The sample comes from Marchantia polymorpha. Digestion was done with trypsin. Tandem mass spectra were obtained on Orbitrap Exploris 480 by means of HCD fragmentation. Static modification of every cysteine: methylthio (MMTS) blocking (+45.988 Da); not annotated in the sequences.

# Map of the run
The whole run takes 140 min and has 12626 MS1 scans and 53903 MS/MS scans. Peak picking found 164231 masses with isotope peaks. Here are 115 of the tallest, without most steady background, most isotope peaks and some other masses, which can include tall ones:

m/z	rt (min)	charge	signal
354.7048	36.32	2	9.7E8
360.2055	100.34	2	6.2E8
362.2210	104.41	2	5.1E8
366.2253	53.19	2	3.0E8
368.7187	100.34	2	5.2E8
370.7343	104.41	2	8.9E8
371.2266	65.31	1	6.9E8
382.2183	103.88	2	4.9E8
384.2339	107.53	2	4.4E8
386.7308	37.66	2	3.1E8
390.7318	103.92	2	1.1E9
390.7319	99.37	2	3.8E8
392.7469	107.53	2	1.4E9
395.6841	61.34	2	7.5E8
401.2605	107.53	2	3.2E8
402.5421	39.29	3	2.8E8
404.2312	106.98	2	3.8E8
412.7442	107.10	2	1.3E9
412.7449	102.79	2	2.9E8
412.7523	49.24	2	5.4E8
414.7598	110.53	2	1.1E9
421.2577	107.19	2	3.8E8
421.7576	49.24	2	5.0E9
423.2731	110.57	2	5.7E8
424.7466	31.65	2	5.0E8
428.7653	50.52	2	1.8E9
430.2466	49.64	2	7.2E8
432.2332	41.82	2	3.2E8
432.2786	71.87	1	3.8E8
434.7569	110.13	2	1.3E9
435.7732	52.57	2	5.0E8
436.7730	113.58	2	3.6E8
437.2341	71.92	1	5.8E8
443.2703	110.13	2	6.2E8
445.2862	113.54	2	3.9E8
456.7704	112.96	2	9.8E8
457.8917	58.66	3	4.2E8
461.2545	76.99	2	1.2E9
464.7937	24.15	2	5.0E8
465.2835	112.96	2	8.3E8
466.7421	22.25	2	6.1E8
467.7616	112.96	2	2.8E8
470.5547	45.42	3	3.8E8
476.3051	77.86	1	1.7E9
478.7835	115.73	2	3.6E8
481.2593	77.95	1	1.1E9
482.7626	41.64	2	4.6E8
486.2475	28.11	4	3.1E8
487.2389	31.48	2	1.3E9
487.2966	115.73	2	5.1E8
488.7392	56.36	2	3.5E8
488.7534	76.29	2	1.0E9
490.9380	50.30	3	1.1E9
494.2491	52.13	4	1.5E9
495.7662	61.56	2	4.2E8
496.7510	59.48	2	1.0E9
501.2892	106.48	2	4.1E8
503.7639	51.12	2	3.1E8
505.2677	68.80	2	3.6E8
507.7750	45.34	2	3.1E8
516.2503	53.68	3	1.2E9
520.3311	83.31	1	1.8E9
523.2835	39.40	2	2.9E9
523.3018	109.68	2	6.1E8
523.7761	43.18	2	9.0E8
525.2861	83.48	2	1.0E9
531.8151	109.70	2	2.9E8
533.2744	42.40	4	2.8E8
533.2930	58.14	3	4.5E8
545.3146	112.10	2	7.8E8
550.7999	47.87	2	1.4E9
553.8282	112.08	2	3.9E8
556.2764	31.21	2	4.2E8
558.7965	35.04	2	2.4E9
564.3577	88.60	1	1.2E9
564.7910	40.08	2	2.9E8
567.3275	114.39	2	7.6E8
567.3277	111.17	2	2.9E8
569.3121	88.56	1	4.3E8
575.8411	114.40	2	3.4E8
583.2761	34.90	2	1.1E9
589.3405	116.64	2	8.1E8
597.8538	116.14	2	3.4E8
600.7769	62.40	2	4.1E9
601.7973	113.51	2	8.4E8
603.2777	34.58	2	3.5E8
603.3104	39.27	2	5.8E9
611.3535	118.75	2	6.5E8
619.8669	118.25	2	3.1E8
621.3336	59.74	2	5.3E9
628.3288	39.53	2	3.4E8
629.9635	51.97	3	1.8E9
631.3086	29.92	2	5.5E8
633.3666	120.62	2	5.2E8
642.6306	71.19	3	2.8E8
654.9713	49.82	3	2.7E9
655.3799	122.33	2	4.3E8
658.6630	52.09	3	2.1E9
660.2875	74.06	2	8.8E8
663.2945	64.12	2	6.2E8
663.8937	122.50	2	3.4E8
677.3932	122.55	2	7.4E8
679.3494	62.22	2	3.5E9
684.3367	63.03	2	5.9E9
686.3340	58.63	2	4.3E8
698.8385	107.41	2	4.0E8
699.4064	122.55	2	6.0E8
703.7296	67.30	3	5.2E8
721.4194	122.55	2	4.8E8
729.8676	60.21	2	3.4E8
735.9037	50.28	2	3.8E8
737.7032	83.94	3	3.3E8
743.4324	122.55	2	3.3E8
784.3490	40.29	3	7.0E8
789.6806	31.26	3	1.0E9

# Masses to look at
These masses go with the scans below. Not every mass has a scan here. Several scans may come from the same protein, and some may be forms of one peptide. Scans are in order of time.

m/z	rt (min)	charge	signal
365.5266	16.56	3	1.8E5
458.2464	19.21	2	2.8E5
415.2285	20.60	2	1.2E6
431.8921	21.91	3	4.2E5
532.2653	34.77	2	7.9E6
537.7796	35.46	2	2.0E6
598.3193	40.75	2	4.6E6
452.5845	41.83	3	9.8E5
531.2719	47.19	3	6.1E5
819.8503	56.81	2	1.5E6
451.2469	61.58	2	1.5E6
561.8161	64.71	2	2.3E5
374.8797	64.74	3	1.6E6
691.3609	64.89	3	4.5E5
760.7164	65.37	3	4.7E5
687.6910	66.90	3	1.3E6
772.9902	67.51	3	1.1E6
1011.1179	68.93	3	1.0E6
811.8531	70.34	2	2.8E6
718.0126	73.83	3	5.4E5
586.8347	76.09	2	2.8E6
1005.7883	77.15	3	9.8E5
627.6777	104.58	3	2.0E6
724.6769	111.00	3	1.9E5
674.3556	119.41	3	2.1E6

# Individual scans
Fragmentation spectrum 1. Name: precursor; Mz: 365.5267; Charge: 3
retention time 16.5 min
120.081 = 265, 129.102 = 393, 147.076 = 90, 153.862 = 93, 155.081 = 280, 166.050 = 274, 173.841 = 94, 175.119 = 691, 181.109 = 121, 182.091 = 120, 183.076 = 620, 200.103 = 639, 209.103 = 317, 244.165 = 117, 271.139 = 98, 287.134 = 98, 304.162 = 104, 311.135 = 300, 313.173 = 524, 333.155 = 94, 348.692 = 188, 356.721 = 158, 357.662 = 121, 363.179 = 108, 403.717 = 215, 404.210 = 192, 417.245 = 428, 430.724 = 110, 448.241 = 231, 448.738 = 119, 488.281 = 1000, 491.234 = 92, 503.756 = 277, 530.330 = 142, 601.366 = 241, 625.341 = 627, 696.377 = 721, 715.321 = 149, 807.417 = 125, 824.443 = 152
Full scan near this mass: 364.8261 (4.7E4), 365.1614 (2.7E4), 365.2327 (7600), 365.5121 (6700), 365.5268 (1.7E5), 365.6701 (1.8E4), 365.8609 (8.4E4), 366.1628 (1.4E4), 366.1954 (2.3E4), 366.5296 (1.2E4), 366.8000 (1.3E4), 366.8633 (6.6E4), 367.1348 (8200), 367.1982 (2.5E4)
Sequences that fit:
1. AQAQAHALER	99%
Peak identities:
m/z 175.119: y1
m/z 304.162: y2
m/z 417.245: y3
m/z 488.281: y4
m/z 625.341: y5
m/z 313.173: y5++
m/z 696.377: y6
m/z 348.692: y6++
m/z 824.443: y7
m/z 448.241: y8++
m/z 200.103: b2
m/z 271.139: b3
m/z 287.134: y2-NH3
m/z 807.417: y7-NH3
m/z 403.717: y7-H2O++
m/z 404.210: y7-NH3++
m/z 503.756: y9-NH3++
m/z 182.091: b2-H2O
m/z 183.076: b2-NH3
m/z 181.109: int(AH-CO)
m/z 209.103: int(AH)

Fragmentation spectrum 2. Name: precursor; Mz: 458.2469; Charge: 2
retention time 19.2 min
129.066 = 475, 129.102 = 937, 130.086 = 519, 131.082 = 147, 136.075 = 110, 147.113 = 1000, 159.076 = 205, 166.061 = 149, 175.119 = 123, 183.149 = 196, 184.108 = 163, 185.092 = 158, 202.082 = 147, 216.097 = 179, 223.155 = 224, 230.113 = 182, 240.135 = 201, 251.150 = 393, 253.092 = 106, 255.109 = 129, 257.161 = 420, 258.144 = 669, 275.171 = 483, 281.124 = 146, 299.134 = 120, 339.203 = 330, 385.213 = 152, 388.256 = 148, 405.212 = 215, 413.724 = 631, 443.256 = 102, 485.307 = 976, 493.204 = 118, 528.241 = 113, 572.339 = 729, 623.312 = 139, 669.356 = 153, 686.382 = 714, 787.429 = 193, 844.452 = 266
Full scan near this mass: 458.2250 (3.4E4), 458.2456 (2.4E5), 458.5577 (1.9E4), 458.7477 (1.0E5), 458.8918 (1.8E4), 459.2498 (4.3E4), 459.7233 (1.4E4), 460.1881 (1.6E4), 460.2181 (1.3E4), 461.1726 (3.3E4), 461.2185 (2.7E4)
Sequences that fit:
1. AGTNSPIQK	99%
Peak identities:
m/z 147.113: y1
m/z 275.171: y2
m/z 388.256: y3
m/z 485.307: y4
m/z 572.339: y5
m/z 686.382: y6
m/z 787.429: y7
m/z 844.452: y8
m/z 129.066: b2
m/z 230.113: b3
m/z 528.241: b6
m/z 129.102: y1-H2O
m/z 130.086: y1-NH3
m/z 257.161: y2-H2O
m/z 258.144: y2-NH3
m/z 669.356: y6-NH3
m/z 385.213: y7-H2O++
m/z 413.724: y8-H2O++
m/z 623.312: b7-H2O
m/z 131.082: int(GT-CO)
m/z 159.076: int(GT)
m/z 185.092: int(SP)
m/z 202.082: int(NS)
m/z 216.097: int(TN)
m/z 281.124: int(NSP-H2O)
m/z 299.134: int(NSP)
m/z 339.203: int(PIQ)

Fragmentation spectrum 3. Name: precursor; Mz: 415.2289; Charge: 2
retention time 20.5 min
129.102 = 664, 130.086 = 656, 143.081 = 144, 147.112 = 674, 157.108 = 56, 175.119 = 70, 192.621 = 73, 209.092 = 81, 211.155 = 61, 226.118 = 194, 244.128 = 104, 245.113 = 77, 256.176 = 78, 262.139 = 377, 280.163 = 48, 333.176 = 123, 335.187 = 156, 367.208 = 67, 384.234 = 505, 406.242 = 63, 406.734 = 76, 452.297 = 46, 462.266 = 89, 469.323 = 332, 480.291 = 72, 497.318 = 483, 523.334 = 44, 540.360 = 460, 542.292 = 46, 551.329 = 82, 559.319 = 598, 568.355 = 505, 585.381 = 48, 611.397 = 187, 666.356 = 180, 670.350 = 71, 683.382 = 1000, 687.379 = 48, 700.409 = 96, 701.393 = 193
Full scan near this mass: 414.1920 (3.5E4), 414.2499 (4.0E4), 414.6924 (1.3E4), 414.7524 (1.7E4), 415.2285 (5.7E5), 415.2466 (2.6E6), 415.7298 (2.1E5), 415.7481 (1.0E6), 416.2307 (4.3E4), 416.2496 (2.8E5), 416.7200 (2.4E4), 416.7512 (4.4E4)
Sequences that fit:
1. AAQPSSLR	80%
2. something else	20%
Peak identities:
m/z 175.119: y1
m/z 462.266: y4
m/z 559.319: y5
m/z 280.163: y5++
m/z 687.379: y6
m/z 143.081: b2
m/z 157.108: y1-H2O
m/z 542.292: y5-NH3
m/z 670.350: y6-NH3
m/z 335.187: y6-H2O++
Apparently also in the isolation window: RVQLADK [z=2] - y1 147.112, b2 256.176, y2 262.139, y3 333.176, b3 384.234, b4 497.318, b5 568.355, b6 683.382

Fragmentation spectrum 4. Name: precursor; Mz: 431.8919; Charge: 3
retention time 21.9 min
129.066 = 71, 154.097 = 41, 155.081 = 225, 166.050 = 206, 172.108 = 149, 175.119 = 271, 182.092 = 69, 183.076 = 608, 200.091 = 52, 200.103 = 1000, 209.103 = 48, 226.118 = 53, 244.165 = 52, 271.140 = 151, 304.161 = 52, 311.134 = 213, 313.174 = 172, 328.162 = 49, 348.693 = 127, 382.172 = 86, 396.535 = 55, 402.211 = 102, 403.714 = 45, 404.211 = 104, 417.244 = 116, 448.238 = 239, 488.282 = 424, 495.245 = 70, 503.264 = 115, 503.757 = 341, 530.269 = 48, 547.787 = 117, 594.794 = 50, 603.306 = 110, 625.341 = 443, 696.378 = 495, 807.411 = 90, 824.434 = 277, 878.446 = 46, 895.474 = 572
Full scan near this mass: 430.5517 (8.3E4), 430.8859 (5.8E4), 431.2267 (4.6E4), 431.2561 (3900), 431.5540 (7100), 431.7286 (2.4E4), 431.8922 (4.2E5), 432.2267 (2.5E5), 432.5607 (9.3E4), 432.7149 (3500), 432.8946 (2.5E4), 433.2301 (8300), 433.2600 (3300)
Compared with scan 1, this peptide measures about 199.10 Da heavier. Recurring here: that scan's y3, y4, y5, y5++, y6, y6++, y7 and y8++.
Sequences that fit:
1. AQAQAQAHALER	99%
Peak identities:
m/z 175.119: y1
m/z 304.161: y2
m/z 417.244: y3
m/z 488.282: y4
m/z 625.341: y5
m/z 313.174: y5++
m/z 696.378: y6
m/z 348.693: y6++
m/z 824.434: y7
m/z 895.474: y8
m/z 448.238: y8++
m/z 547.787: y10++
m/z 200.103: b2
m/z 271.140: b3
m/z 807.411: y7-NH3
m/z 403.714: y7-H2O++
m/z 404.211: y7-NH3++
m/z 878.446: y8-NH3
m/z 503.264: y9-H2O++
m/z 503.757: y9-NH3++
m/z 603.306: y11-NH3++
m/z 182.092: b2-H2O
m/z 183.076: b2-NH3
m/z 382.172: b4-NH3
m/z 172.108: a2
m/z 209.103: int(AH)
m/z 328.162: int(QAQ)

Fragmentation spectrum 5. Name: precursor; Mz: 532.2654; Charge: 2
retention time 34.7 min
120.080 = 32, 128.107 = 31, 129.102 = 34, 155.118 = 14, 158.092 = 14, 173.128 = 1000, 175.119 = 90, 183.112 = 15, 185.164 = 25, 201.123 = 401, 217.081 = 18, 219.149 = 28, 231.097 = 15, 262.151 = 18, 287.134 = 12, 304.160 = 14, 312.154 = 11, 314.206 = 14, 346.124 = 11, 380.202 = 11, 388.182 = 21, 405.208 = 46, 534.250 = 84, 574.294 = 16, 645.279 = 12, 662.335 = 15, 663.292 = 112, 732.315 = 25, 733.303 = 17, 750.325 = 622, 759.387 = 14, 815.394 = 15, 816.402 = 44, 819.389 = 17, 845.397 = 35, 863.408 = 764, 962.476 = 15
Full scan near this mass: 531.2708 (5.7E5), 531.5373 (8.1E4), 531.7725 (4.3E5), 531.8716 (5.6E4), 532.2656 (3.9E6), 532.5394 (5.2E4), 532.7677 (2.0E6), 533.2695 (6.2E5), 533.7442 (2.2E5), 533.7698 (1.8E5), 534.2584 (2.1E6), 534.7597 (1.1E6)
Sequences that fit:
1. TVISEETER	99%
Peak identities:
m/z 175.119: y1
m/z 304.160: y2
m/z 405.208: y3
m/z 534.250: y4
m/z 663.292: y5
m/z 750.325: y6
m/z 863.408: y7
m/z 962.476: y8
m/z 201.123: b2
m/z 314.206: b3
m/z 158.092: y1-NH3
m/z 287.134: y2-NH3
m/z 388.182: y3-NH3
m/z 645.279: y5-H2O
m/z 732.315: y6-H2O
m/z 733.303: y6-NH3
m/z 845.397: y7-H2O
m/z 183.112: b2-H2O
m/z 173.128: a2
m/z 217.081: int(SE)
m/z 231.097: int(ET)
m/z 346.124: int(SEE)

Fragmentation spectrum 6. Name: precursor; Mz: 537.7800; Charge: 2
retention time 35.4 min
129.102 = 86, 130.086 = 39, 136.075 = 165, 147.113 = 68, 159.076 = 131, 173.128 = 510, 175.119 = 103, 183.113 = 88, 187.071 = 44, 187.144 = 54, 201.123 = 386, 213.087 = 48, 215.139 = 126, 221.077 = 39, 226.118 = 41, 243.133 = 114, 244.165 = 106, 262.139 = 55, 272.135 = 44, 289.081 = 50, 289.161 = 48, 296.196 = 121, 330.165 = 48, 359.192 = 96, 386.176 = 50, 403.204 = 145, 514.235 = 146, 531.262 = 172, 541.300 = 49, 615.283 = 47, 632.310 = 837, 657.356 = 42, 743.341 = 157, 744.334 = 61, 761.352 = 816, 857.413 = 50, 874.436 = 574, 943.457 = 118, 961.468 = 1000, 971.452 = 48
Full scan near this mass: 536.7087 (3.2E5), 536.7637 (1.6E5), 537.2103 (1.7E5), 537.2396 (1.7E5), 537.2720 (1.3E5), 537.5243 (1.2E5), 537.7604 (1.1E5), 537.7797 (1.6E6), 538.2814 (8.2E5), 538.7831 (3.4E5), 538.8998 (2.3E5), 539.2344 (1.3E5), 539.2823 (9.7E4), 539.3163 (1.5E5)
Sequences that fit:
1. ISLETQNNR	99%
Peak identities:
m/z 175.119: y1
m/z 289.161: y2
m/z 403.204: y3
m/z 531.262: y4
m/z 632.310: y5
m/z 761.352: y6
m/z 874.436: y7
m/z 961.468: y8
m/z 201.123: b2
m/z 272.135: y2-NH3
m/z 386.176: y3-NH3
m/z 514.235: y4-NH3
m/z 615.283: y5-NH3
m/z 743.341: y6-H2O
m/z 857.413: y7-NH3
m/z 943.457: y8-H2O
m/z 183.113: b2-H2O
m/z 296.196: b3-H2O
m/z 173.128: a2
m/z 215.139: int(LE-CO)
m/z 243.133: int(LE)
m/z 330.165: int(SLE)

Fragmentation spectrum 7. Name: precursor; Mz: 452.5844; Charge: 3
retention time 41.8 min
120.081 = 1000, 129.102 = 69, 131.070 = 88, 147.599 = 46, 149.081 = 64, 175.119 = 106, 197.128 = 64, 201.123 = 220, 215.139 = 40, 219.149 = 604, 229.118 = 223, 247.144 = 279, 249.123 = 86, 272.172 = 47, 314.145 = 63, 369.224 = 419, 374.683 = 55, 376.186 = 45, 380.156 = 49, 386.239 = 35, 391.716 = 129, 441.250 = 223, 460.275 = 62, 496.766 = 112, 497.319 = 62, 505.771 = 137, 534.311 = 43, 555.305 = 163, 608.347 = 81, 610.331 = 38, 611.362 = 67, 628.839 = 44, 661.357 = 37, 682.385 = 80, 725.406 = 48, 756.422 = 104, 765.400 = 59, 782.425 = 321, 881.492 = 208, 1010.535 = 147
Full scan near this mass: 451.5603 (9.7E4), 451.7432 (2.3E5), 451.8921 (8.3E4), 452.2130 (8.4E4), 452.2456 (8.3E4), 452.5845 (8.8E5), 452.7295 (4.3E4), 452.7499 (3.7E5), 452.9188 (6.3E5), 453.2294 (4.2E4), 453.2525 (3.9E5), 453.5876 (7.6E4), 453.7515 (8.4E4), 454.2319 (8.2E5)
Sequences that fit:
1. VFVEVGNNKPPR	99%
Peak identities:
m/z 175.119: y1
m/z 272.172: y2
m/z 369.224: y3
m/z 497.319: y4
m/z 611.362: y5
m/z 725.406: y6
m/z 782.425: y7
m/z 391.716: y7++
m/z 881.492: y8
m/z 441.250: y8++
m/z 1010.535: y9
m/z 505.771: y9++
m/z 555.305: y10++
m/z 628.839: y11++
m/z 247.144: b2
m/z 765.400: y7-NH3
m/z 496.766: y9-H2O++
m/z 219.149: a2
m/z 201.123: int(VE-CO)
m/z 229.118: int(VE)
m/z 376.186: int(FVE)
m/z 120.081: imm(F)

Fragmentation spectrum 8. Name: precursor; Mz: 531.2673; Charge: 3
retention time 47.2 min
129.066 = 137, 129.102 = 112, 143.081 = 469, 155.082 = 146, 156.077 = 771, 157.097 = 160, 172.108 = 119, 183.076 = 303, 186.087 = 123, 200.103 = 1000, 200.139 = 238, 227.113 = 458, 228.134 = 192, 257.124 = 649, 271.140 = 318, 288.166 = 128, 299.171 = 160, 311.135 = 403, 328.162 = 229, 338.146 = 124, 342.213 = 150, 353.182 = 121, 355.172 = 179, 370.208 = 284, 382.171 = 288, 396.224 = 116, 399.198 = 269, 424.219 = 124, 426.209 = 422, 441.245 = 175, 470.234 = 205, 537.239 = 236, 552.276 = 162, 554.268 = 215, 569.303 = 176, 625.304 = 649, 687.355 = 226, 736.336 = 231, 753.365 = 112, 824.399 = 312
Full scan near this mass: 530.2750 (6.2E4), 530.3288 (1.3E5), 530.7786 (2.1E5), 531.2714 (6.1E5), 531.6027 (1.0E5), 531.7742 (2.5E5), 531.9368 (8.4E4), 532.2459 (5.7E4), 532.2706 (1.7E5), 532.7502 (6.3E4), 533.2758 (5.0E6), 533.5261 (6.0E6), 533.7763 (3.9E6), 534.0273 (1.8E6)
Sequences that fit:
1. AANLAQAQAQAQAQAH	99%
Peak identities:
m/z 156.077: y1
m/z 227.113: y2
m/z 355.172: y3
m/z 426.209: y4
m/z 554.268: y5
m/z 625.304: y6
m/z 753.365: y7
m/z 824.399: y8
m/z 143.081: b2
m/z 257.124: b3
m/z 370.208: b4
m/z 441.245: b5
m/z 569.303: b6
m/z 338.146: y3-NH3
m/z 537.239: y5-NH3
m/z 736.336: y7-NH3
m/z 353.182: b4-NH3
m/z 424.219: b5-NH3
m/z 552.276: b6-NH3
m/z 342.213: a4
m/z 172.108: int(AQ-CO)
m/z 186.087: int(AN)
m/z 200.103: int(AQ)
m/z 200.139: int(NL-CO)
m/z 228.134: int(NL)
m/z 271.140: int(AQA)
m/z 299.171: int(ANL)
m/z 328.162: int(QAQ)
m/z 399.198: int(AQAQ)

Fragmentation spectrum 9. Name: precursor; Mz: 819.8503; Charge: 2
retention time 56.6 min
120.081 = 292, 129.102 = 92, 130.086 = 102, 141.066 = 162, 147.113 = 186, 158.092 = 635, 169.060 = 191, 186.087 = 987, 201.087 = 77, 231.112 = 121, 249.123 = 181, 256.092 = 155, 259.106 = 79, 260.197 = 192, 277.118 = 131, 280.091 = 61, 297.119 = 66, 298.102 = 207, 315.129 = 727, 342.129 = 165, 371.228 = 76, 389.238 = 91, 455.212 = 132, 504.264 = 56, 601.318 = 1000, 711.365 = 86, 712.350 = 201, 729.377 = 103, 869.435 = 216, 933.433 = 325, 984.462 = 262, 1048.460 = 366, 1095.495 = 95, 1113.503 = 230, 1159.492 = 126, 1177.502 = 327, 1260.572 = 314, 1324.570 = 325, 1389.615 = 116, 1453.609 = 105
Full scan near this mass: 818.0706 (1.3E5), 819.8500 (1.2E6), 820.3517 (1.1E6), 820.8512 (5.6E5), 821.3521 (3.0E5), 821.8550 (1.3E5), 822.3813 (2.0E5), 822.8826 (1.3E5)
Sequences that fit:
1. NAEFEDGM[Oxidation]QPDELK	99%
Peak identities:
m/z 147.113: y1
m/z 260.197: y2
m/z 389.238: y3
m/z 504.264: y4
m/z 601.318: y5
m/z 729.377: y6
m/z 933.433: y8
m/z 1048.460: y9
m/z 1177.502: y10
m/z 1324.570: y11
m/z 1453.609: y12
m/z 186.087: b2
m/z 315.129: b3
m/z 129.102: y1-H2O
m/z 130.086: y1-NH3
m/z 371.228: y3-H2O
m/z 711.365: y6-H2O
m/z 712.350: y6-NH3
m/z 869.435: y8-CH4SO
m/z 984.462: y9-CH4SO
m/z 1113.503: y10-CH4SO
m/z 1159.492: y10-H2O
m/z 1260.572: y11-CH4SO
m/z 1389.615: y12-CH4SO
m/z 169.060: b2-NH3
m/z 297.119: b3-H2O
m/z 298.102: b3-NH3
m/z 158.092: a2
m/z 201.087: int(AE)
m/z 249.123: int(EF-CO)
m/z 259.106: int(EF-H2O)
m/z 277.118: int(EF)
m/z 342.129: int(PDE)
m/z 455.212: int(PDEL)
m/z 120.081: imm(F)

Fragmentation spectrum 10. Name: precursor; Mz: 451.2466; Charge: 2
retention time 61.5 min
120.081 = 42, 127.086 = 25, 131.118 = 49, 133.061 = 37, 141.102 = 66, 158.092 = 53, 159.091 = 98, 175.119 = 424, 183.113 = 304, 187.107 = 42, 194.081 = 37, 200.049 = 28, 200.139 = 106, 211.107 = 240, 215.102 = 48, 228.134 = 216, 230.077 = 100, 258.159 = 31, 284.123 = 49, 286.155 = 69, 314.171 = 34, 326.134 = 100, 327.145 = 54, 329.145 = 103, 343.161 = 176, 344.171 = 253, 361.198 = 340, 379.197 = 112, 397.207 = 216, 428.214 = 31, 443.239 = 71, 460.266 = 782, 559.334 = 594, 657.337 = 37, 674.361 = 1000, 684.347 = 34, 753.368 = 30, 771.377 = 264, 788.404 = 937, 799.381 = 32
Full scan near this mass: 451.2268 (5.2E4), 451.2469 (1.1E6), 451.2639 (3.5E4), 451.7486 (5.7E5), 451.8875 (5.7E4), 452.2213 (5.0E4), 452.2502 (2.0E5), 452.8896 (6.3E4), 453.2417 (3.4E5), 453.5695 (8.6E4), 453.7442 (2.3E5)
Sequences that fit:
1. LNDVVWR	99%
Peak identities:
m/z 175.119: y1
m/z 361.198: y2
m/z 460.266: y3
m/z 559.334: y4
m/z 674.361: y5
m/z 788.404: y6
m/z 228.134: b2
m/z 343.161: b3
m/z 158.092: y1-NH3
m/z 344.171: y2-NH3
m/z 443.239: y3-NH3
m/z 657.337: y5-NH3
m/z 771.377: y6-NH3
m/z 211.107: b2-NH3
m/z 326.134: b3-NH3
m/z 200.139: a2
m/z 187.107: int(DV-CO)
m/z 215.102: int(DV)
m/z 230.077: int(ND)
m/z 258.159: int(VW-CO)
m/z 286.155: int(VW)
m/z 314.171: int(DVV)
m/z 329.145: int(NDV)
m/z 428.214: int(NDVV)
m/z 159.091: imm(W)

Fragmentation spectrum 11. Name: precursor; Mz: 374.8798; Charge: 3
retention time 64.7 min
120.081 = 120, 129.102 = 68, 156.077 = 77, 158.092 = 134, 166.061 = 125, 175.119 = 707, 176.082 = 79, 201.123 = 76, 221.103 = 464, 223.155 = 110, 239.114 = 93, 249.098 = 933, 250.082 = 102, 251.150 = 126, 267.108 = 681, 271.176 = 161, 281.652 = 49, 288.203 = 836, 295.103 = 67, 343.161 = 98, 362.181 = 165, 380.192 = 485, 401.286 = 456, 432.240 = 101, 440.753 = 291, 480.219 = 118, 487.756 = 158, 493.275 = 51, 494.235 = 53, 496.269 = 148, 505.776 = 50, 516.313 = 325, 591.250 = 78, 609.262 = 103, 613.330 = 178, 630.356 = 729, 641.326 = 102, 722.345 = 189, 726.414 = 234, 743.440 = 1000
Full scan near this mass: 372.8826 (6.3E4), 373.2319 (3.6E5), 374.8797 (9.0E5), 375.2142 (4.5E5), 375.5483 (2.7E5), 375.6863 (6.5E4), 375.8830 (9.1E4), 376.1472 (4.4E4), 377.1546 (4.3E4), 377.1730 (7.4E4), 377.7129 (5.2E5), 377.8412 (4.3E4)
Sequences that fit:
1. IEHLNDLLR	99%
Peak identities:
m/z 175.119: y1
m/z 288.203: y2
m/z 401.286: y3
m/z 516.313: y4
m/z 630.356: y5
m/z 743.440: y6
m/z 440.753: y7++
m/z 380.192: b3
m/z 493.275: b4
m/z 722.345: b6
m/z 158.092: y1-NH3
m/z 271.176: y2-NH3
m/z 613.330: y5-NH3
m/z 726.414: y6-NH3
m/z 432.240: y7-NH3++
m/z 496.269: y8-H2O++
m/z 362.181: b3-H2O
m/z 223.155: int(HL-CO)
m/z 239.114: int(EH-CO)
m/z 249.098: int(EH-H2O)
m/z 251.150: int(HL)
m/z 267.108: int(EH)
m/z 343.161: int(LND)
m/z 480.219: int(HLND)
m/z 494.235: int(EHLN)

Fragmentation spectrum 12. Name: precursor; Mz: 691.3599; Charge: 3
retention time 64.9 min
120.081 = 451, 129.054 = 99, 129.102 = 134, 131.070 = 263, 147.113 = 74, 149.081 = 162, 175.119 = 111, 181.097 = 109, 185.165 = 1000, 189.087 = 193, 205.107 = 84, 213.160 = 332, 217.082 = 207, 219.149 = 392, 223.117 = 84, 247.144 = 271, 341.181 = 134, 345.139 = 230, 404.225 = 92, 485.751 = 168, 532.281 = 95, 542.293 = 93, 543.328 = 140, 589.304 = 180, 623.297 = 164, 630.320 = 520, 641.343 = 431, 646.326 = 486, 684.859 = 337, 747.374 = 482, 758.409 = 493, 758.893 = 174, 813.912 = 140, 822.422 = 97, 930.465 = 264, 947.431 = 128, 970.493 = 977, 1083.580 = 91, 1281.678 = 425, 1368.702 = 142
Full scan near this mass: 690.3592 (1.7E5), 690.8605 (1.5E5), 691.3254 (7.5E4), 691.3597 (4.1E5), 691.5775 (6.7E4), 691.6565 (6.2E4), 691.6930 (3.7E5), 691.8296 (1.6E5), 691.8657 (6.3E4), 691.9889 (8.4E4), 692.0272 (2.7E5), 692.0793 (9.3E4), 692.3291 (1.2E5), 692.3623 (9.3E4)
Sequences that fit:
1. LVSEQFSPTLPDKPSPSSR	99%
Peak identities:
m/z 175.119: y1
m/z 630.320: y6
m/z 758.409: y7
m/z 970.493: y9
m/z 485.751: y9++
m/z 1083.580: y10
m/z 542.293: y10++
m/z 1281.678: y12
m/z 641.343: y12++
m/z 1368.702: y13
m/z 684.859: y13++
m/z 822.422: y15++
m/z 930.465: y17++
m/z 213.160: b2
m/z 185.165: a2
m/z 189.087: int(SE-CO)
m/z 217.082: int(SE)
m/z 341.181: int(PDK)
m/z 345.139: int(SEQ)
m/z 120.081: imm(F)

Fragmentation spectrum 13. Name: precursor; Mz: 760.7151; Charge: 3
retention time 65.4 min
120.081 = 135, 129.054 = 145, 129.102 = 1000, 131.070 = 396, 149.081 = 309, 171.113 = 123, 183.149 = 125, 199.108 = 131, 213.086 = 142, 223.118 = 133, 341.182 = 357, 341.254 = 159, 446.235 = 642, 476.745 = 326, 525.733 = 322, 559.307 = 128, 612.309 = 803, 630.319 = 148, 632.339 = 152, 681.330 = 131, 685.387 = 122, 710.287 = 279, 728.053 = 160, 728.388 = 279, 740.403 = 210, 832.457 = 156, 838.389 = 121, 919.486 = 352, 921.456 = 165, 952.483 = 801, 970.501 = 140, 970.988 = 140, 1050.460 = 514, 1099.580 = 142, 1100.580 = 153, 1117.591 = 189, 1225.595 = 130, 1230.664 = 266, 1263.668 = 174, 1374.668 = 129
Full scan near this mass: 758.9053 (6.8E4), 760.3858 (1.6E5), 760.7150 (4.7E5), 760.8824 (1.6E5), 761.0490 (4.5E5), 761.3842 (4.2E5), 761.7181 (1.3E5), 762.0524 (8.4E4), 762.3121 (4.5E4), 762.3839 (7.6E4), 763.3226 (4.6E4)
Sequences that fit:
1. KLVSEQFSPTLPDKPS[Phospho]PSSR	98%
Peak identities:
m/z 446.235: y4
m/z 710.287: y6
m/z 838.389: y7
m/z 1050.460: y9
m/z 525.733: y9++
m/z 681.330: y12++
m/z 341.254: b3
m/z 685.387: b6
m/z 832.457: b7
m/z 919.486: b8
m/z 1117.591: b10
m/z 1230.664: b11
m/z 612.309: y6-H3PO4
m/z 740.403: y7-H3PO4
m/z 952.483: y9-H3PO4
m/z 476.745: y9-H3PO4++
m/z 1263.668: y12-H3PO4
m/z 632.339: y12-H3PO4++
m/z 921.456: y17-H3PO4++
m/z 970.988: y18-H3PO4++
m/z 1099.580: b10-H2O
m/z 728.053: p-H3PO4+++
m/z 171.113: int(PT-CO)
m/z 199.108: int(PT)
m/z 213.086: int(PD)
m/z 341.182: int(PDK)
m/z 120.081: imm(F)
m/z 728.388: p-H3PO4+++ isotope
m/z 1100.580: b10-H2O isotope

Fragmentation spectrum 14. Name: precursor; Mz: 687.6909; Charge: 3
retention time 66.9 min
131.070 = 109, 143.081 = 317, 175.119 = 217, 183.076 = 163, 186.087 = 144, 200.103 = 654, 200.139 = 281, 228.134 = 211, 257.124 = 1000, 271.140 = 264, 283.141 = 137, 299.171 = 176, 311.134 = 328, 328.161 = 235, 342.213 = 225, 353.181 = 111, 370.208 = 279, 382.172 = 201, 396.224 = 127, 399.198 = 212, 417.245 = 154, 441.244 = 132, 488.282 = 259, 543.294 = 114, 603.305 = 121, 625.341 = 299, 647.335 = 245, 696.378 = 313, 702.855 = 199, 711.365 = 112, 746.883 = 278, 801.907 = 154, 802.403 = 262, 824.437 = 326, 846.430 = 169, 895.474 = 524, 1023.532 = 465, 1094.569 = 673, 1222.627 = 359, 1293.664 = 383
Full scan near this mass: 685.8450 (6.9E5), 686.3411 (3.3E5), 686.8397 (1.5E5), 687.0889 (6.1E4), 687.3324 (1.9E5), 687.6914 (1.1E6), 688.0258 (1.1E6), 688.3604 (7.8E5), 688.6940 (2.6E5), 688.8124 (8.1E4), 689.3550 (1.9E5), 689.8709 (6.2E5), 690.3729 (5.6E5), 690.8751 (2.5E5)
Relative to scan 8, this peptide measures about 469.27 Da heavier. Recurring here: scan 8's b2, b3, b4 and b5. Moved by the same mass: scan 8's y1 to 625.341 (y5 here), y2 to 696.378 (y6 here), y3 to 824.437 (y7 here), y4 to 895.474 (y8 here), y5 to 1023.532 (y9 here).
Sequences that fit:
1. AANLAQAQAQAQAQAHALER	99%
Peak identities:
m/z 175.119: y1
m/z 417.245: y3
m/z 488.282: y4
m/z 625.341: y5
m/z 696.378: y6
m/z 824.437: y7
m/z 895.474: y8
m/z 1023.532: y9
m/z 1094.569: y10
m/z 1222.627: y11
m/z 1293.664: y12
m/z 647.335: y12++
m/z 711.365: y13++
m/z 746.883: y14++
m/z 846.430: y16++
m/z 143.081: b2
m/z 257.124: b3
m/z 370.208: b4
m/z 441.244: b5
m/z 603.305: y11-NH3++
m/z 702.855: y13-NH3++
m/z 801.907: y15-H2O++
m/z 802.403: y15-NH3++
m/z 353.181: b4-NH3
m/z 342.213: a4
m/z 186.087: int(AN)
m/z 200.103: int(AQ)
m/z 200.139: int(NL-CO)
m/z 228.134: int(NL)
m/z 271.140: int(AQA)
m/z 299.171: int(ANL)
m/z 328.161: int(QAQ)
m/z 399.198: int(AQAQ)

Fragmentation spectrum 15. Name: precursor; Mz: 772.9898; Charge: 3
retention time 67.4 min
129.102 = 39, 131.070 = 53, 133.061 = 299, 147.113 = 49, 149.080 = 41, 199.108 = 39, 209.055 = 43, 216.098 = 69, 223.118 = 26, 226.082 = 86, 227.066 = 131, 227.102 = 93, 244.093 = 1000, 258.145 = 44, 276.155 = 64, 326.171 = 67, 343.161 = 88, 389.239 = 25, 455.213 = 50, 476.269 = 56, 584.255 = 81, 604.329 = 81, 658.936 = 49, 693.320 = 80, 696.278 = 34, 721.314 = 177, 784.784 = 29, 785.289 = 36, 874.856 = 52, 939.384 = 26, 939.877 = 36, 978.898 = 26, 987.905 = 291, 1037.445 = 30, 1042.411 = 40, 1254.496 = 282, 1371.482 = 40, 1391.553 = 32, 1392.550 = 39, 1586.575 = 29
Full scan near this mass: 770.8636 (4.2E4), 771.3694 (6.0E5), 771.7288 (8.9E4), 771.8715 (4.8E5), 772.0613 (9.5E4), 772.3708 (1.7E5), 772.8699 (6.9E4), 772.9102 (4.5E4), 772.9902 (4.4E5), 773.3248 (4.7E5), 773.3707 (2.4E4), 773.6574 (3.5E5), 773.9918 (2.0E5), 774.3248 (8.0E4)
Sequences that fit:
1. DQVPEVEEHPDCSSDGASLEK	99%
Peak identities:
m/z 147.113: y1
m/z 276.155: y2
m/z 389.239: y3
m/z 476.269: y4
m/z 604.329: y6
m/z 1042.411: y10
m/z 1254.496: y12
m/z 1391.553: y13
m/z 696.278: y13++
m/z 874.856: y16++
m/z 939.384: y17++
m/z 987.905: y18++
m/z 658.936: y18+++
m/z 1037.445: y19++
m/z 244.093: b2
m/z 343.161: b3
m/z 129.102: y1-H2O
m/z 258.145: y2-H2O
m/z 978.898: y18-H2O++
m/z 226.082: b2-H2O
m/z 227.066: b2-NH3
m/z 216.098: a2
m/z 199.108: int(PE-CO)
m/z 227.102: int(PE)
m/z 326.171: int(VPE)
m/z 455.213: int(PEVE)
m/z 584.255: int(PEVEE)
m/z 721.314: int(PEVEEH)
m/z 939.877: y17++ isotope
m/z 1392.550: y13 isotope

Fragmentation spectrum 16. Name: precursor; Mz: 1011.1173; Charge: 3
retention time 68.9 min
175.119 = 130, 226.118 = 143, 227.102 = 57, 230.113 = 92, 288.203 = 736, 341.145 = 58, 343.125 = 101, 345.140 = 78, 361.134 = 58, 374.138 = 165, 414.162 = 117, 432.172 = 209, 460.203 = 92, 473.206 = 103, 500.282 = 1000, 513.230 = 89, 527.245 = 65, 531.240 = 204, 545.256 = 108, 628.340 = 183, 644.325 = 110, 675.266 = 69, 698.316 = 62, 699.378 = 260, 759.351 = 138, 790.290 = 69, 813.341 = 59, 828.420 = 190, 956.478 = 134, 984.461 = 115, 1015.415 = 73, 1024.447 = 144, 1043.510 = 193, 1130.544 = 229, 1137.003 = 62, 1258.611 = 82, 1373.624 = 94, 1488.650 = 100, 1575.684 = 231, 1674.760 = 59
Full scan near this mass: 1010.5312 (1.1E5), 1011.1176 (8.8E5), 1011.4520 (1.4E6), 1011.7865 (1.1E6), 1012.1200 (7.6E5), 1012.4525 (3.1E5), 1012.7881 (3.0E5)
Sequences that fit:
1. VSDSAAIDPQPEM[Oxidation]VSDDQSSQEAQPDLR	99%
Peak identities:
m/z 175.119: y1
m/z 288.203: y2
m/z 500.282: y4
m/z 628.340: y5
m/z 699.378: y6
m/z 828.420: y7
m/z 956.478: y8
m/z 1043.510: y9
m/z 1130.544: y10
m/z 1258.611: y11
m/z 1373.624: y12
m/z 1488.650: y13
m/z 1575.684: y14
m/z 1674.760: y15
m/z 1024.447: y18++
m/z 1137.003: y20++
m/z 460.203: b5
m/z 531.240: b6
m/z 644.325: b7
m/z 759.351: b8
m/z 984.461: b10
m/z 513.230: b6-H2O
m/z 226.118: int(PQ)
m/z 227.102: int(PE)
m/z 230.113: int(SAA)
m/z 341.145: int(DPQ)
m/z 345.140: int(SQE)
m/z 361.134: int(SDSA)
m/z 374.138: int(PEM[Oxidation])
m/z 432.172: int(SSQE)
m/z 473.206: int(PEM[Oxidation]V)
m/z 675.266: int(PEM[Oxidation]VSD)
m/z 698.316: int(PQPEM[Oxidation]V)

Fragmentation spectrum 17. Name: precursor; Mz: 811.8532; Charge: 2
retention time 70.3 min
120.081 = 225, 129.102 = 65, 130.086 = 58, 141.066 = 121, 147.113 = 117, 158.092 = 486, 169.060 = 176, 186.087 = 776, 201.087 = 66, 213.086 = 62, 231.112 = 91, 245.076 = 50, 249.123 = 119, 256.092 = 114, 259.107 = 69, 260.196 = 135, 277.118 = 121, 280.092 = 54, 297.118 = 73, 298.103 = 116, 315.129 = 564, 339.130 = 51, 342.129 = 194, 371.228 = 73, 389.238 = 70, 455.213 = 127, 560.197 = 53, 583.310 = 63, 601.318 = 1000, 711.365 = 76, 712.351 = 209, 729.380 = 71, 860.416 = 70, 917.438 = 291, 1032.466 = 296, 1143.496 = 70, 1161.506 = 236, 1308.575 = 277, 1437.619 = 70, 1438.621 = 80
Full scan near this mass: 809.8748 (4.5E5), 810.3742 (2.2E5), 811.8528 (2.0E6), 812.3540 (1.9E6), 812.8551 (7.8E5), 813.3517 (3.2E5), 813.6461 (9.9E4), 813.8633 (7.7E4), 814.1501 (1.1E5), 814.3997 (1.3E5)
Relative to scan 9, the neutral mass is about 15.99 Da lighter. Recurring here: scan 9's b2, b3, y1, y2, y3, y5 and y6. Moved by the same mass: scan 9's y8 to 917.438, y9 to 1032.466, y10 to 1161.506, y11 to 1308.575, y12 to 1437.619.
Sequences that fit:
1. NAEFEDGMQPDELK	99%
Peak identities:
m/z 147.113: y1
m/z 260.196: y2
m/z 389.238: y3
m/z 601.318: y5
m/z 729.380: y6
m/z 860.416: y7
m/z 917.438: y8
m/z 1032.466: y9
m/z 1161.506: y10
m/z 1308.575: y11
m/z 1437.619: y12
m/z 186.087: b2
m/z 315.129: b3
m/z 129.102: y1-H2O
m/z 130.086: y1-NH3
m/z 371.228: y3-H2O
m/z 583.310: y5-H2O
m/z 711.365: y6-H2O
m/z 712.351: y6-NH3
m/z 1143.496: y10-H2O
m/z 169.060: b2-NH3
m/z 297.118: b3-H2O
m/z 298.103: b3-NH3
m/z 158.092: a2
m/z 201.087: int(AE)
m/z 213.086: int(PD)
m/z 245.076: int(ED)
m/z 249.123: int(EF-CO)
m/z 259.107: int(EF-H2O)
m/z 277.118: int(EF)
m/z 342.129: int(PDE)
m/z 455.213: int(PDEL)
m/z 120.081: imm(F)
m/z 1438.621: y12 isotope

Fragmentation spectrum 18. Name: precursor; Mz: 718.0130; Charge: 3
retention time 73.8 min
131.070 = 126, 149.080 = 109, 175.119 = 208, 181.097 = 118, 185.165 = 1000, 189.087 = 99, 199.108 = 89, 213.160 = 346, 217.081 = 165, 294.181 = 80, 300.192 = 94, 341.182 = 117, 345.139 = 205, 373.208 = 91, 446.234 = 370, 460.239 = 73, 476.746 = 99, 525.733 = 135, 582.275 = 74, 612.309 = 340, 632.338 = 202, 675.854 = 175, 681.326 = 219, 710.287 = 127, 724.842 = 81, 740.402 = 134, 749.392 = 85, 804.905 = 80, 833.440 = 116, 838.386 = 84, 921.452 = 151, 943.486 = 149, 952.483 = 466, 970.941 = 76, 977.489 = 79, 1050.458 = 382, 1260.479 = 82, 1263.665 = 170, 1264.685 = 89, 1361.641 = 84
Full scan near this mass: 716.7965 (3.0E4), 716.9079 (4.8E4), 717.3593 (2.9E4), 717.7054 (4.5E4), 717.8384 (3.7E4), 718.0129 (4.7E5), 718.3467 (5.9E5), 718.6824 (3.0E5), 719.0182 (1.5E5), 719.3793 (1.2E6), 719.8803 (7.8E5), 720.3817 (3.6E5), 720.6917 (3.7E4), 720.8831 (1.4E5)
Compared with scan 12, the neutral mass is about 79.96 Da heavier. Recurring here: scan 12's b2 and y1. Shifted by that mass, divided by the ion's charge: that scan's y6 to 710.287, y7 to 838.386, y9 to 1050.458, y9++ to 525.733, y10++ to 582.275.
Sequences that fit:
1. LVSEQFSPTLPDKPS[Phospho]PSSR	98%
Peak identities:
m/z 175.119: y1
m/z 446.234: y4
m/z 710.287: y6
m/z 838.386: y7
m/z 1050.458: y9
m/z 525.733: y9++
m/z 582.275: y10++
m/z 1361.641: y12
m/z 681.326: y12++
m/z 724.842: y13++
m/z 213.160: b2
m/z 300.192: b3
m/z 612.309: y6-H3PO4
m/z 740.402: y7-H3PO4
m/z 952.483: y9-H3PO4
m/z 476.746: y9-H3PO4++
m/z 1263.665: y12-H3PO4
m/z 632.338: y12-H3PO4++
m/z 675.854: y13-H3PO4++
m/z 749.392: y14-H3PO4++
m/z 921.452: y17-H3PO4++
m/z 185.165: a2
m/z 181.097: int(PT-H2O)
m/z 189.087: int(SE-CO)
m/z 199.108: int(PT)
m/z 217.081: int(SE)
m/z 341.182: int(PDK)
m/z 345.139: int(SEQ)

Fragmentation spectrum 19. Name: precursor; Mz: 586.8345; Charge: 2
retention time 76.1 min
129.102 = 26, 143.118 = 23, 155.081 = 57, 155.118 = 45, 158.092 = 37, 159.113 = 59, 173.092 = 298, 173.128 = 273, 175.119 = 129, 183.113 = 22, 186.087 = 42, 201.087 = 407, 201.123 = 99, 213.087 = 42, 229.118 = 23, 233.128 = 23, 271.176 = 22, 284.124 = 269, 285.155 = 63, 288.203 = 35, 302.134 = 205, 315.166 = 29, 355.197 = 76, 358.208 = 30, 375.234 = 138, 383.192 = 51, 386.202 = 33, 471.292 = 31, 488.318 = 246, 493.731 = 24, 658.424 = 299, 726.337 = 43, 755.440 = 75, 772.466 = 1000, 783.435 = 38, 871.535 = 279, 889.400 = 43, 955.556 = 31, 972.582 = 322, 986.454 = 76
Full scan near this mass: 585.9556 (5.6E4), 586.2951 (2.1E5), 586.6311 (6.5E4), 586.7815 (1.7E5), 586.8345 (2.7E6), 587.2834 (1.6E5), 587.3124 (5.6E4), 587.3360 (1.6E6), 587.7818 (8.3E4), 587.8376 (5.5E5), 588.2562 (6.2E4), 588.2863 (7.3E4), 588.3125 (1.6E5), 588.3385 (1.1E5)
Sequences that fit:
1. AETVNAVLSLR	99%
Peak identities:
m/z 175.119: y1
m/z 288.203: y2
m/z 375.234: y3
m/z 488.318: y4
m/z 658.424: y6
m/z 772.466: y7
m/z 871.535: y8
m/z 972.582: y9
m/z 201.087: b2
m/z 302.134: b3
m/z 158.092: y1-NH3
m/z 271.176: y2-NH3
m/z 358.208: y3-NH3
m/z 471.292: y4-NH3
m/z 755.440: y7-NH3
m/z 955.556: y9-NH3
m/z 284.124: b3-H2O
m/z 383.192: b4-H2O
m/z 173.092: a2
m/z 173.128: int(TV-CO)
m/z 183.113: int(TV-H2O)
m/z 186.087: int(NA)
m/z 201.123: int(TV)
m/z 285.155: int(VNA)
m/z 315.166: int(TVN)
m/z 386.202: int(TVNA)

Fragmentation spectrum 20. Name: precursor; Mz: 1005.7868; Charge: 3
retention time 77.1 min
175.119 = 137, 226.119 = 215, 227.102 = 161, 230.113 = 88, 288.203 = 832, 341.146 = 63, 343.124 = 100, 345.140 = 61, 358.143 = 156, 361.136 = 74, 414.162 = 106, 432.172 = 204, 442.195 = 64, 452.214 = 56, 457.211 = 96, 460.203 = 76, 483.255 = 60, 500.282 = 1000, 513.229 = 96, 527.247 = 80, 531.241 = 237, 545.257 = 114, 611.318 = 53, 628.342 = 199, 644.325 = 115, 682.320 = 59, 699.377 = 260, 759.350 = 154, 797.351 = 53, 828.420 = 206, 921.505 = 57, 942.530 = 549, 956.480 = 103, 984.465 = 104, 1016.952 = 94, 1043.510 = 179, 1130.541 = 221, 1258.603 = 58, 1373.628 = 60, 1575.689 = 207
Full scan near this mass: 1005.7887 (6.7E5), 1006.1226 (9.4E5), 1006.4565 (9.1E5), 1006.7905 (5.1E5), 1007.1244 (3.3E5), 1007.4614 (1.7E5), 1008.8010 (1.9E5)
Against scan 16, the neutral mass is about 15.99 Da lighter. The peaks in common include scan 16's y6, y7, y8, y9, y10, y11, y12 and y14.
Sequences that fit:
1. VSDSAAIDPQPEMVSDDQSSQEAQPDLR	99%
Peak identities:
m/z 175.119: y1
m/z 288.203: y2
m/z 500.282: y4
m/z 628.342: y5
m/z 699.377: y6
m/z 828.420: y7
m/z 956.480: y8
m/z 1043.510: y9
m/z 1130.541: y10
m/z 1258.603: y11
m/z 1373.628: y12
m/z 1575.689: y14
m/z 460.203: b5
m/z 531.241: b6
m/z 644.325: b7
m/z 759.350: b8
m/z 984.465: b10
m/z 483.255: y4-NH3
m/z 611.318: y5-NH3
m/z 442.195: b5-H2O
m/z 513.229: b6-H2O
m/z 226.119: int(PQ)
m/z 227.102: int(PE)
m/z 230.113: int(SAA)
m/z 341.146: int(DPQ)
m/z 345.140: int(SQE)
m/z 358.143: int(PEM)
m/z 361.136: int(SDSA)
m/z 432.172: int(SSQE)
m/z 452.214: int(PQPE)
m/z 457.211: int(PEMV)
m/z 682.320: int(PQPEMV)

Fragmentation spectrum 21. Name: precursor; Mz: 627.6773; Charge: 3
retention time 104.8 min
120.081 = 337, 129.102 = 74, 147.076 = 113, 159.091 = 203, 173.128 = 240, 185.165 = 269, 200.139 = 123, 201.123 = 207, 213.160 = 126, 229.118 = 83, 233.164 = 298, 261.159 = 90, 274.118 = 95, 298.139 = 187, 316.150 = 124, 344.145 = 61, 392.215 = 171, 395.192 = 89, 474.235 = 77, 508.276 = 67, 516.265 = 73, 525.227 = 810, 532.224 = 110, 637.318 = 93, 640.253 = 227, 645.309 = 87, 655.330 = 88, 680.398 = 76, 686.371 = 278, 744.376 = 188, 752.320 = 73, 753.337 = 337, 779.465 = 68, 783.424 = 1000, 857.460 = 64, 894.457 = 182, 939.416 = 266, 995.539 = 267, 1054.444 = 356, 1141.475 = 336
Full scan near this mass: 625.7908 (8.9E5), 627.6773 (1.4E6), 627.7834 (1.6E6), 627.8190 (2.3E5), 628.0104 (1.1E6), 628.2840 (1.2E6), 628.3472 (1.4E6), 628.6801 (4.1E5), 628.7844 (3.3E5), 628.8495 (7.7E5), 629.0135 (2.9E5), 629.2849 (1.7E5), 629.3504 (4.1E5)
Sequences that fit:
1. VLSTDIDLLQPPAELEK	90%
Peak identities:
m/z 686.371: y6
m/z 783.424: y7
m/z 392.215: y7++
m/z 213.160: b2
m/z 516.265: b5
m/z 744.376: b7
m/z 857.460: b8
m/z 129.102: y1-H2O
m/z 894.457: y8-NH3
m/z 185.165: a2
m/z 298.139: int(PAE)
m/z 344.145: int(DID)
m/z 395.192: int(PPAE)
m/z 508.276: int(PPAEL)
m/z 637.318: int(PPAELE)

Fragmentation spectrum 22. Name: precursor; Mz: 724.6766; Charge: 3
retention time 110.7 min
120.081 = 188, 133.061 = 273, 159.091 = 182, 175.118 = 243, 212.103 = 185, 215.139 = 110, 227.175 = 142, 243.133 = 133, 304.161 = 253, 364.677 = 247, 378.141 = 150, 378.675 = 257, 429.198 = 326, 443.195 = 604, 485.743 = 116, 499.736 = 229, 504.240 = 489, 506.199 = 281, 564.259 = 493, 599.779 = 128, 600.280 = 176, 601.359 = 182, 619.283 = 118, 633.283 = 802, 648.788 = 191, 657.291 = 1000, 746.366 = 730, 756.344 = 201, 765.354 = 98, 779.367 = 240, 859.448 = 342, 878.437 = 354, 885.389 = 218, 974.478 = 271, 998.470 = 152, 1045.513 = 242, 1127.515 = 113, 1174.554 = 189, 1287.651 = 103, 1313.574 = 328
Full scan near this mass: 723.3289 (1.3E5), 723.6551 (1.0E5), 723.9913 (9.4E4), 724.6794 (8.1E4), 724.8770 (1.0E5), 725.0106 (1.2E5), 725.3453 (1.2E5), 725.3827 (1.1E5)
Sequences that fit:
1. [Gln->pyro-Glu]-QEHQIHELEADLIEAEER	99%
Peak identities:
m/z 175.118: y1
m/z 304.161: y2
m/z 504.240: y4
m/z 633.283: y5
m/z 746.366: y6
m/z 859.448: y7
m/z 974.478: y8
m/z 1045.513: y9
m/z 1174.554: y10
m/z 1287.651: y11
m/z 378.141: b3
m/z 506.199: b4
m/z 619.283: b5
m/z 756.344: b6
m/z 378.675: b6++
m/z 885.389: b7
m/z 443.195: b7++
m/z 998.470: b8
m/z 499.736: b8++
m/z 1127.515: b9
m/z 564.259: b9++
m/z 599.779: b10++
m/z 1313.574: b11
m/z 657.291: b11++
m/z 215.139: int(EL-CO)
m/z 227.175: int(LI)
m/z 243.133: int(EL)
m/z 429.198: int(LEAD)
m/z 600.280: b10++ isotope

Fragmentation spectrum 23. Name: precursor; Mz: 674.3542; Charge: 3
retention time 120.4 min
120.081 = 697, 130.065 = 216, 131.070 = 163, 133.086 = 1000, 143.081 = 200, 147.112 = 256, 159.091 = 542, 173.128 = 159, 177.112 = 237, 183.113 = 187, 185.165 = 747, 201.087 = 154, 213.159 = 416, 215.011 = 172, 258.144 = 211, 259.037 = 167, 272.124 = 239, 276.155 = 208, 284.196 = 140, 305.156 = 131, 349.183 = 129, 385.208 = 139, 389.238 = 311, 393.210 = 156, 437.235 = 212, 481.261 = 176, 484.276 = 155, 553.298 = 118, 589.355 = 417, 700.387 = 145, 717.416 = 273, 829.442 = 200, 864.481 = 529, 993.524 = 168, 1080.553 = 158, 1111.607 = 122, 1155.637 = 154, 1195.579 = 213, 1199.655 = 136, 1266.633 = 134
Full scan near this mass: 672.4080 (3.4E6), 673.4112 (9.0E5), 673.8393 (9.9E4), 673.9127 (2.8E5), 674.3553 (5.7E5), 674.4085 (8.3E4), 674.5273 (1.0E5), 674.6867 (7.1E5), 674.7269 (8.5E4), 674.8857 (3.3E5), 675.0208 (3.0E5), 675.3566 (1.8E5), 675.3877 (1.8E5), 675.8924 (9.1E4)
Sequences that fit:
1. LVAAELSAADSEFQSILEK	98%
Peak identities:
m/z 147.112: y1
m/z 276.155: y2
m/z 389.238: y3
m/z 589.355: y5
m/z 717.416: y6
m/z 864.481: y7
m/z 993.524: y8
m/z 1080.553: y9
m/z 1195.579: y10
m/z 213.159: b2
m/z 284.196: b3
m/z 484.276: b5
m/z 258.144: y2-H2O
m/z 700.387: y6-NH3
m/z 185.165: a2
m/z 143.081: int(AA)
m/z 201.087: int(AE)
m/z 272.124: int(AAE)
m/z 385.208: int(AAEL)
m/z 120.081: imm(F)

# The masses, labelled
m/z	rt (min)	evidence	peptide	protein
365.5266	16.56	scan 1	AQAQAHALER	Uncharacterized protein (A0AAF6BM42)
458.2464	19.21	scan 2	AGTNSPIQK	Uncharacterized protein (A0AAF6BM42)
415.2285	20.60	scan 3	AAQPSSLR (uncertain)	Uncharacterized protein (A0AAF6BM42), if the peptide is right
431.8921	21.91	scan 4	AQAQAQAHALER	Uncharacterized protein (A0AAF6BM42)
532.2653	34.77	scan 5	TVISEETER	Uncharacterized protein (A0AAF6BM42)
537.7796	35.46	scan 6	ISLETQNNR	Uncharacterized protein (A0AAF6BM42)
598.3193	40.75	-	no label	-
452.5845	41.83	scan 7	VFVEVGNNKPPR	Uncharacterized protein (A0AAF6BM42)
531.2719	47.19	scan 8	AANLAQAQAQAQAQAH	Uncharacterized protein (A0AAF6BM42)
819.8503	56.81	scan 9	NAEFEDGM[Oxidation]QPDELK	Uncharacterized protein (A0AAF6BM42)
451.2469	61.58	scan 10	LNDVVWR	Uncharacterized protein (A0AAF6BM42)
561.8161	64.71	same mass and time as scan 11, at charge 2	IEHLNDLLR	Uncharacterized protein (A0AAF6BM42)
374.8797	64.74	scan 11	IEHLNDLLR	Uncharacterized protein (A0AAF6BM42)
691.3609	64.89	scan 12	LVSEQFSPTLPDKPSPSSR	Uncharacterized protein (A0AAF6BM42)
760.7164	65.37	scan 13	KLVSEQFSPTLPDKPS[Phospho]PSSR	Uncharacterized protein (A0AAF6BM42)
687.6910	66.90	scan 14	AANLAQAQAQAQAQAHALER	Uncharacterized protein (A0AAF6BM42)
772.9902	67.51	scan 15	DQVPEVEEHPDCSSDGASLEK	Uncharacterized protein (A0AAF6BM42)
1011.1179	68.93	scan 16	VSDSAAIDPQPEM[Oxidation]VSDDQSSQEAQPDLR	Uncharacterized protein (A0AAF6BM42)
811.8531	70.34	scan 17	NAEFEDGMQPDELK	Uncharacterized protein (A0AAF6BM42)
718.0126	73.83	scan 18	LVSEQFSPTLPDKPS[Phospho]PSSR	Uncharacterized protein (A0AAF6BM42)
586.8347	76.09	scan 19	AETVNAVLSLR	Uncharacterized protein (A0AAF6BM42)
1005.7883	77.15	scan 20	VSDSAAIDPQPEMVSDDQSSQEAQPDLR	Uncharacterized protein (A0AAF6BM42)
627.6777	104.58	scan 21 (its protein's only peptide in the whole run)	VLSTDIDLLQPPAELEK	40S ribosomal protein S27 (A0AAF6BGL9) (rests on one peptide)
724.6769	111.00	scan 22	[Gln->pyro-Glu]-QEHQIHELEADLIEAEER	Uncharacterized protein (A0AAF6BM42)
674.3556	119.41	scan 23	LVAAELSAADSEFQSILEK	Uncharacterized protein (A0AAF6BM42)

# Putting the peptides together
- Scans 1, 2, 4, 5, 6, 7, 8, 9, 10, 11, 12, 13, 14, 15, 16, 17, 18, 19, 20, 22 and 23: 18 peptides of Uncharacterized protein (Mp_6g00580, A0AAF6BM42). These scans cover residues 376-406, 623-636, 678-686, 694-700, 779-787, 816-827, 953-970, 999-1026, 1028-1048, 1056-1075, 1344-1362, 1401-1409 and 1426-1434 of its 1455 residues. Scan 3 may belong here too.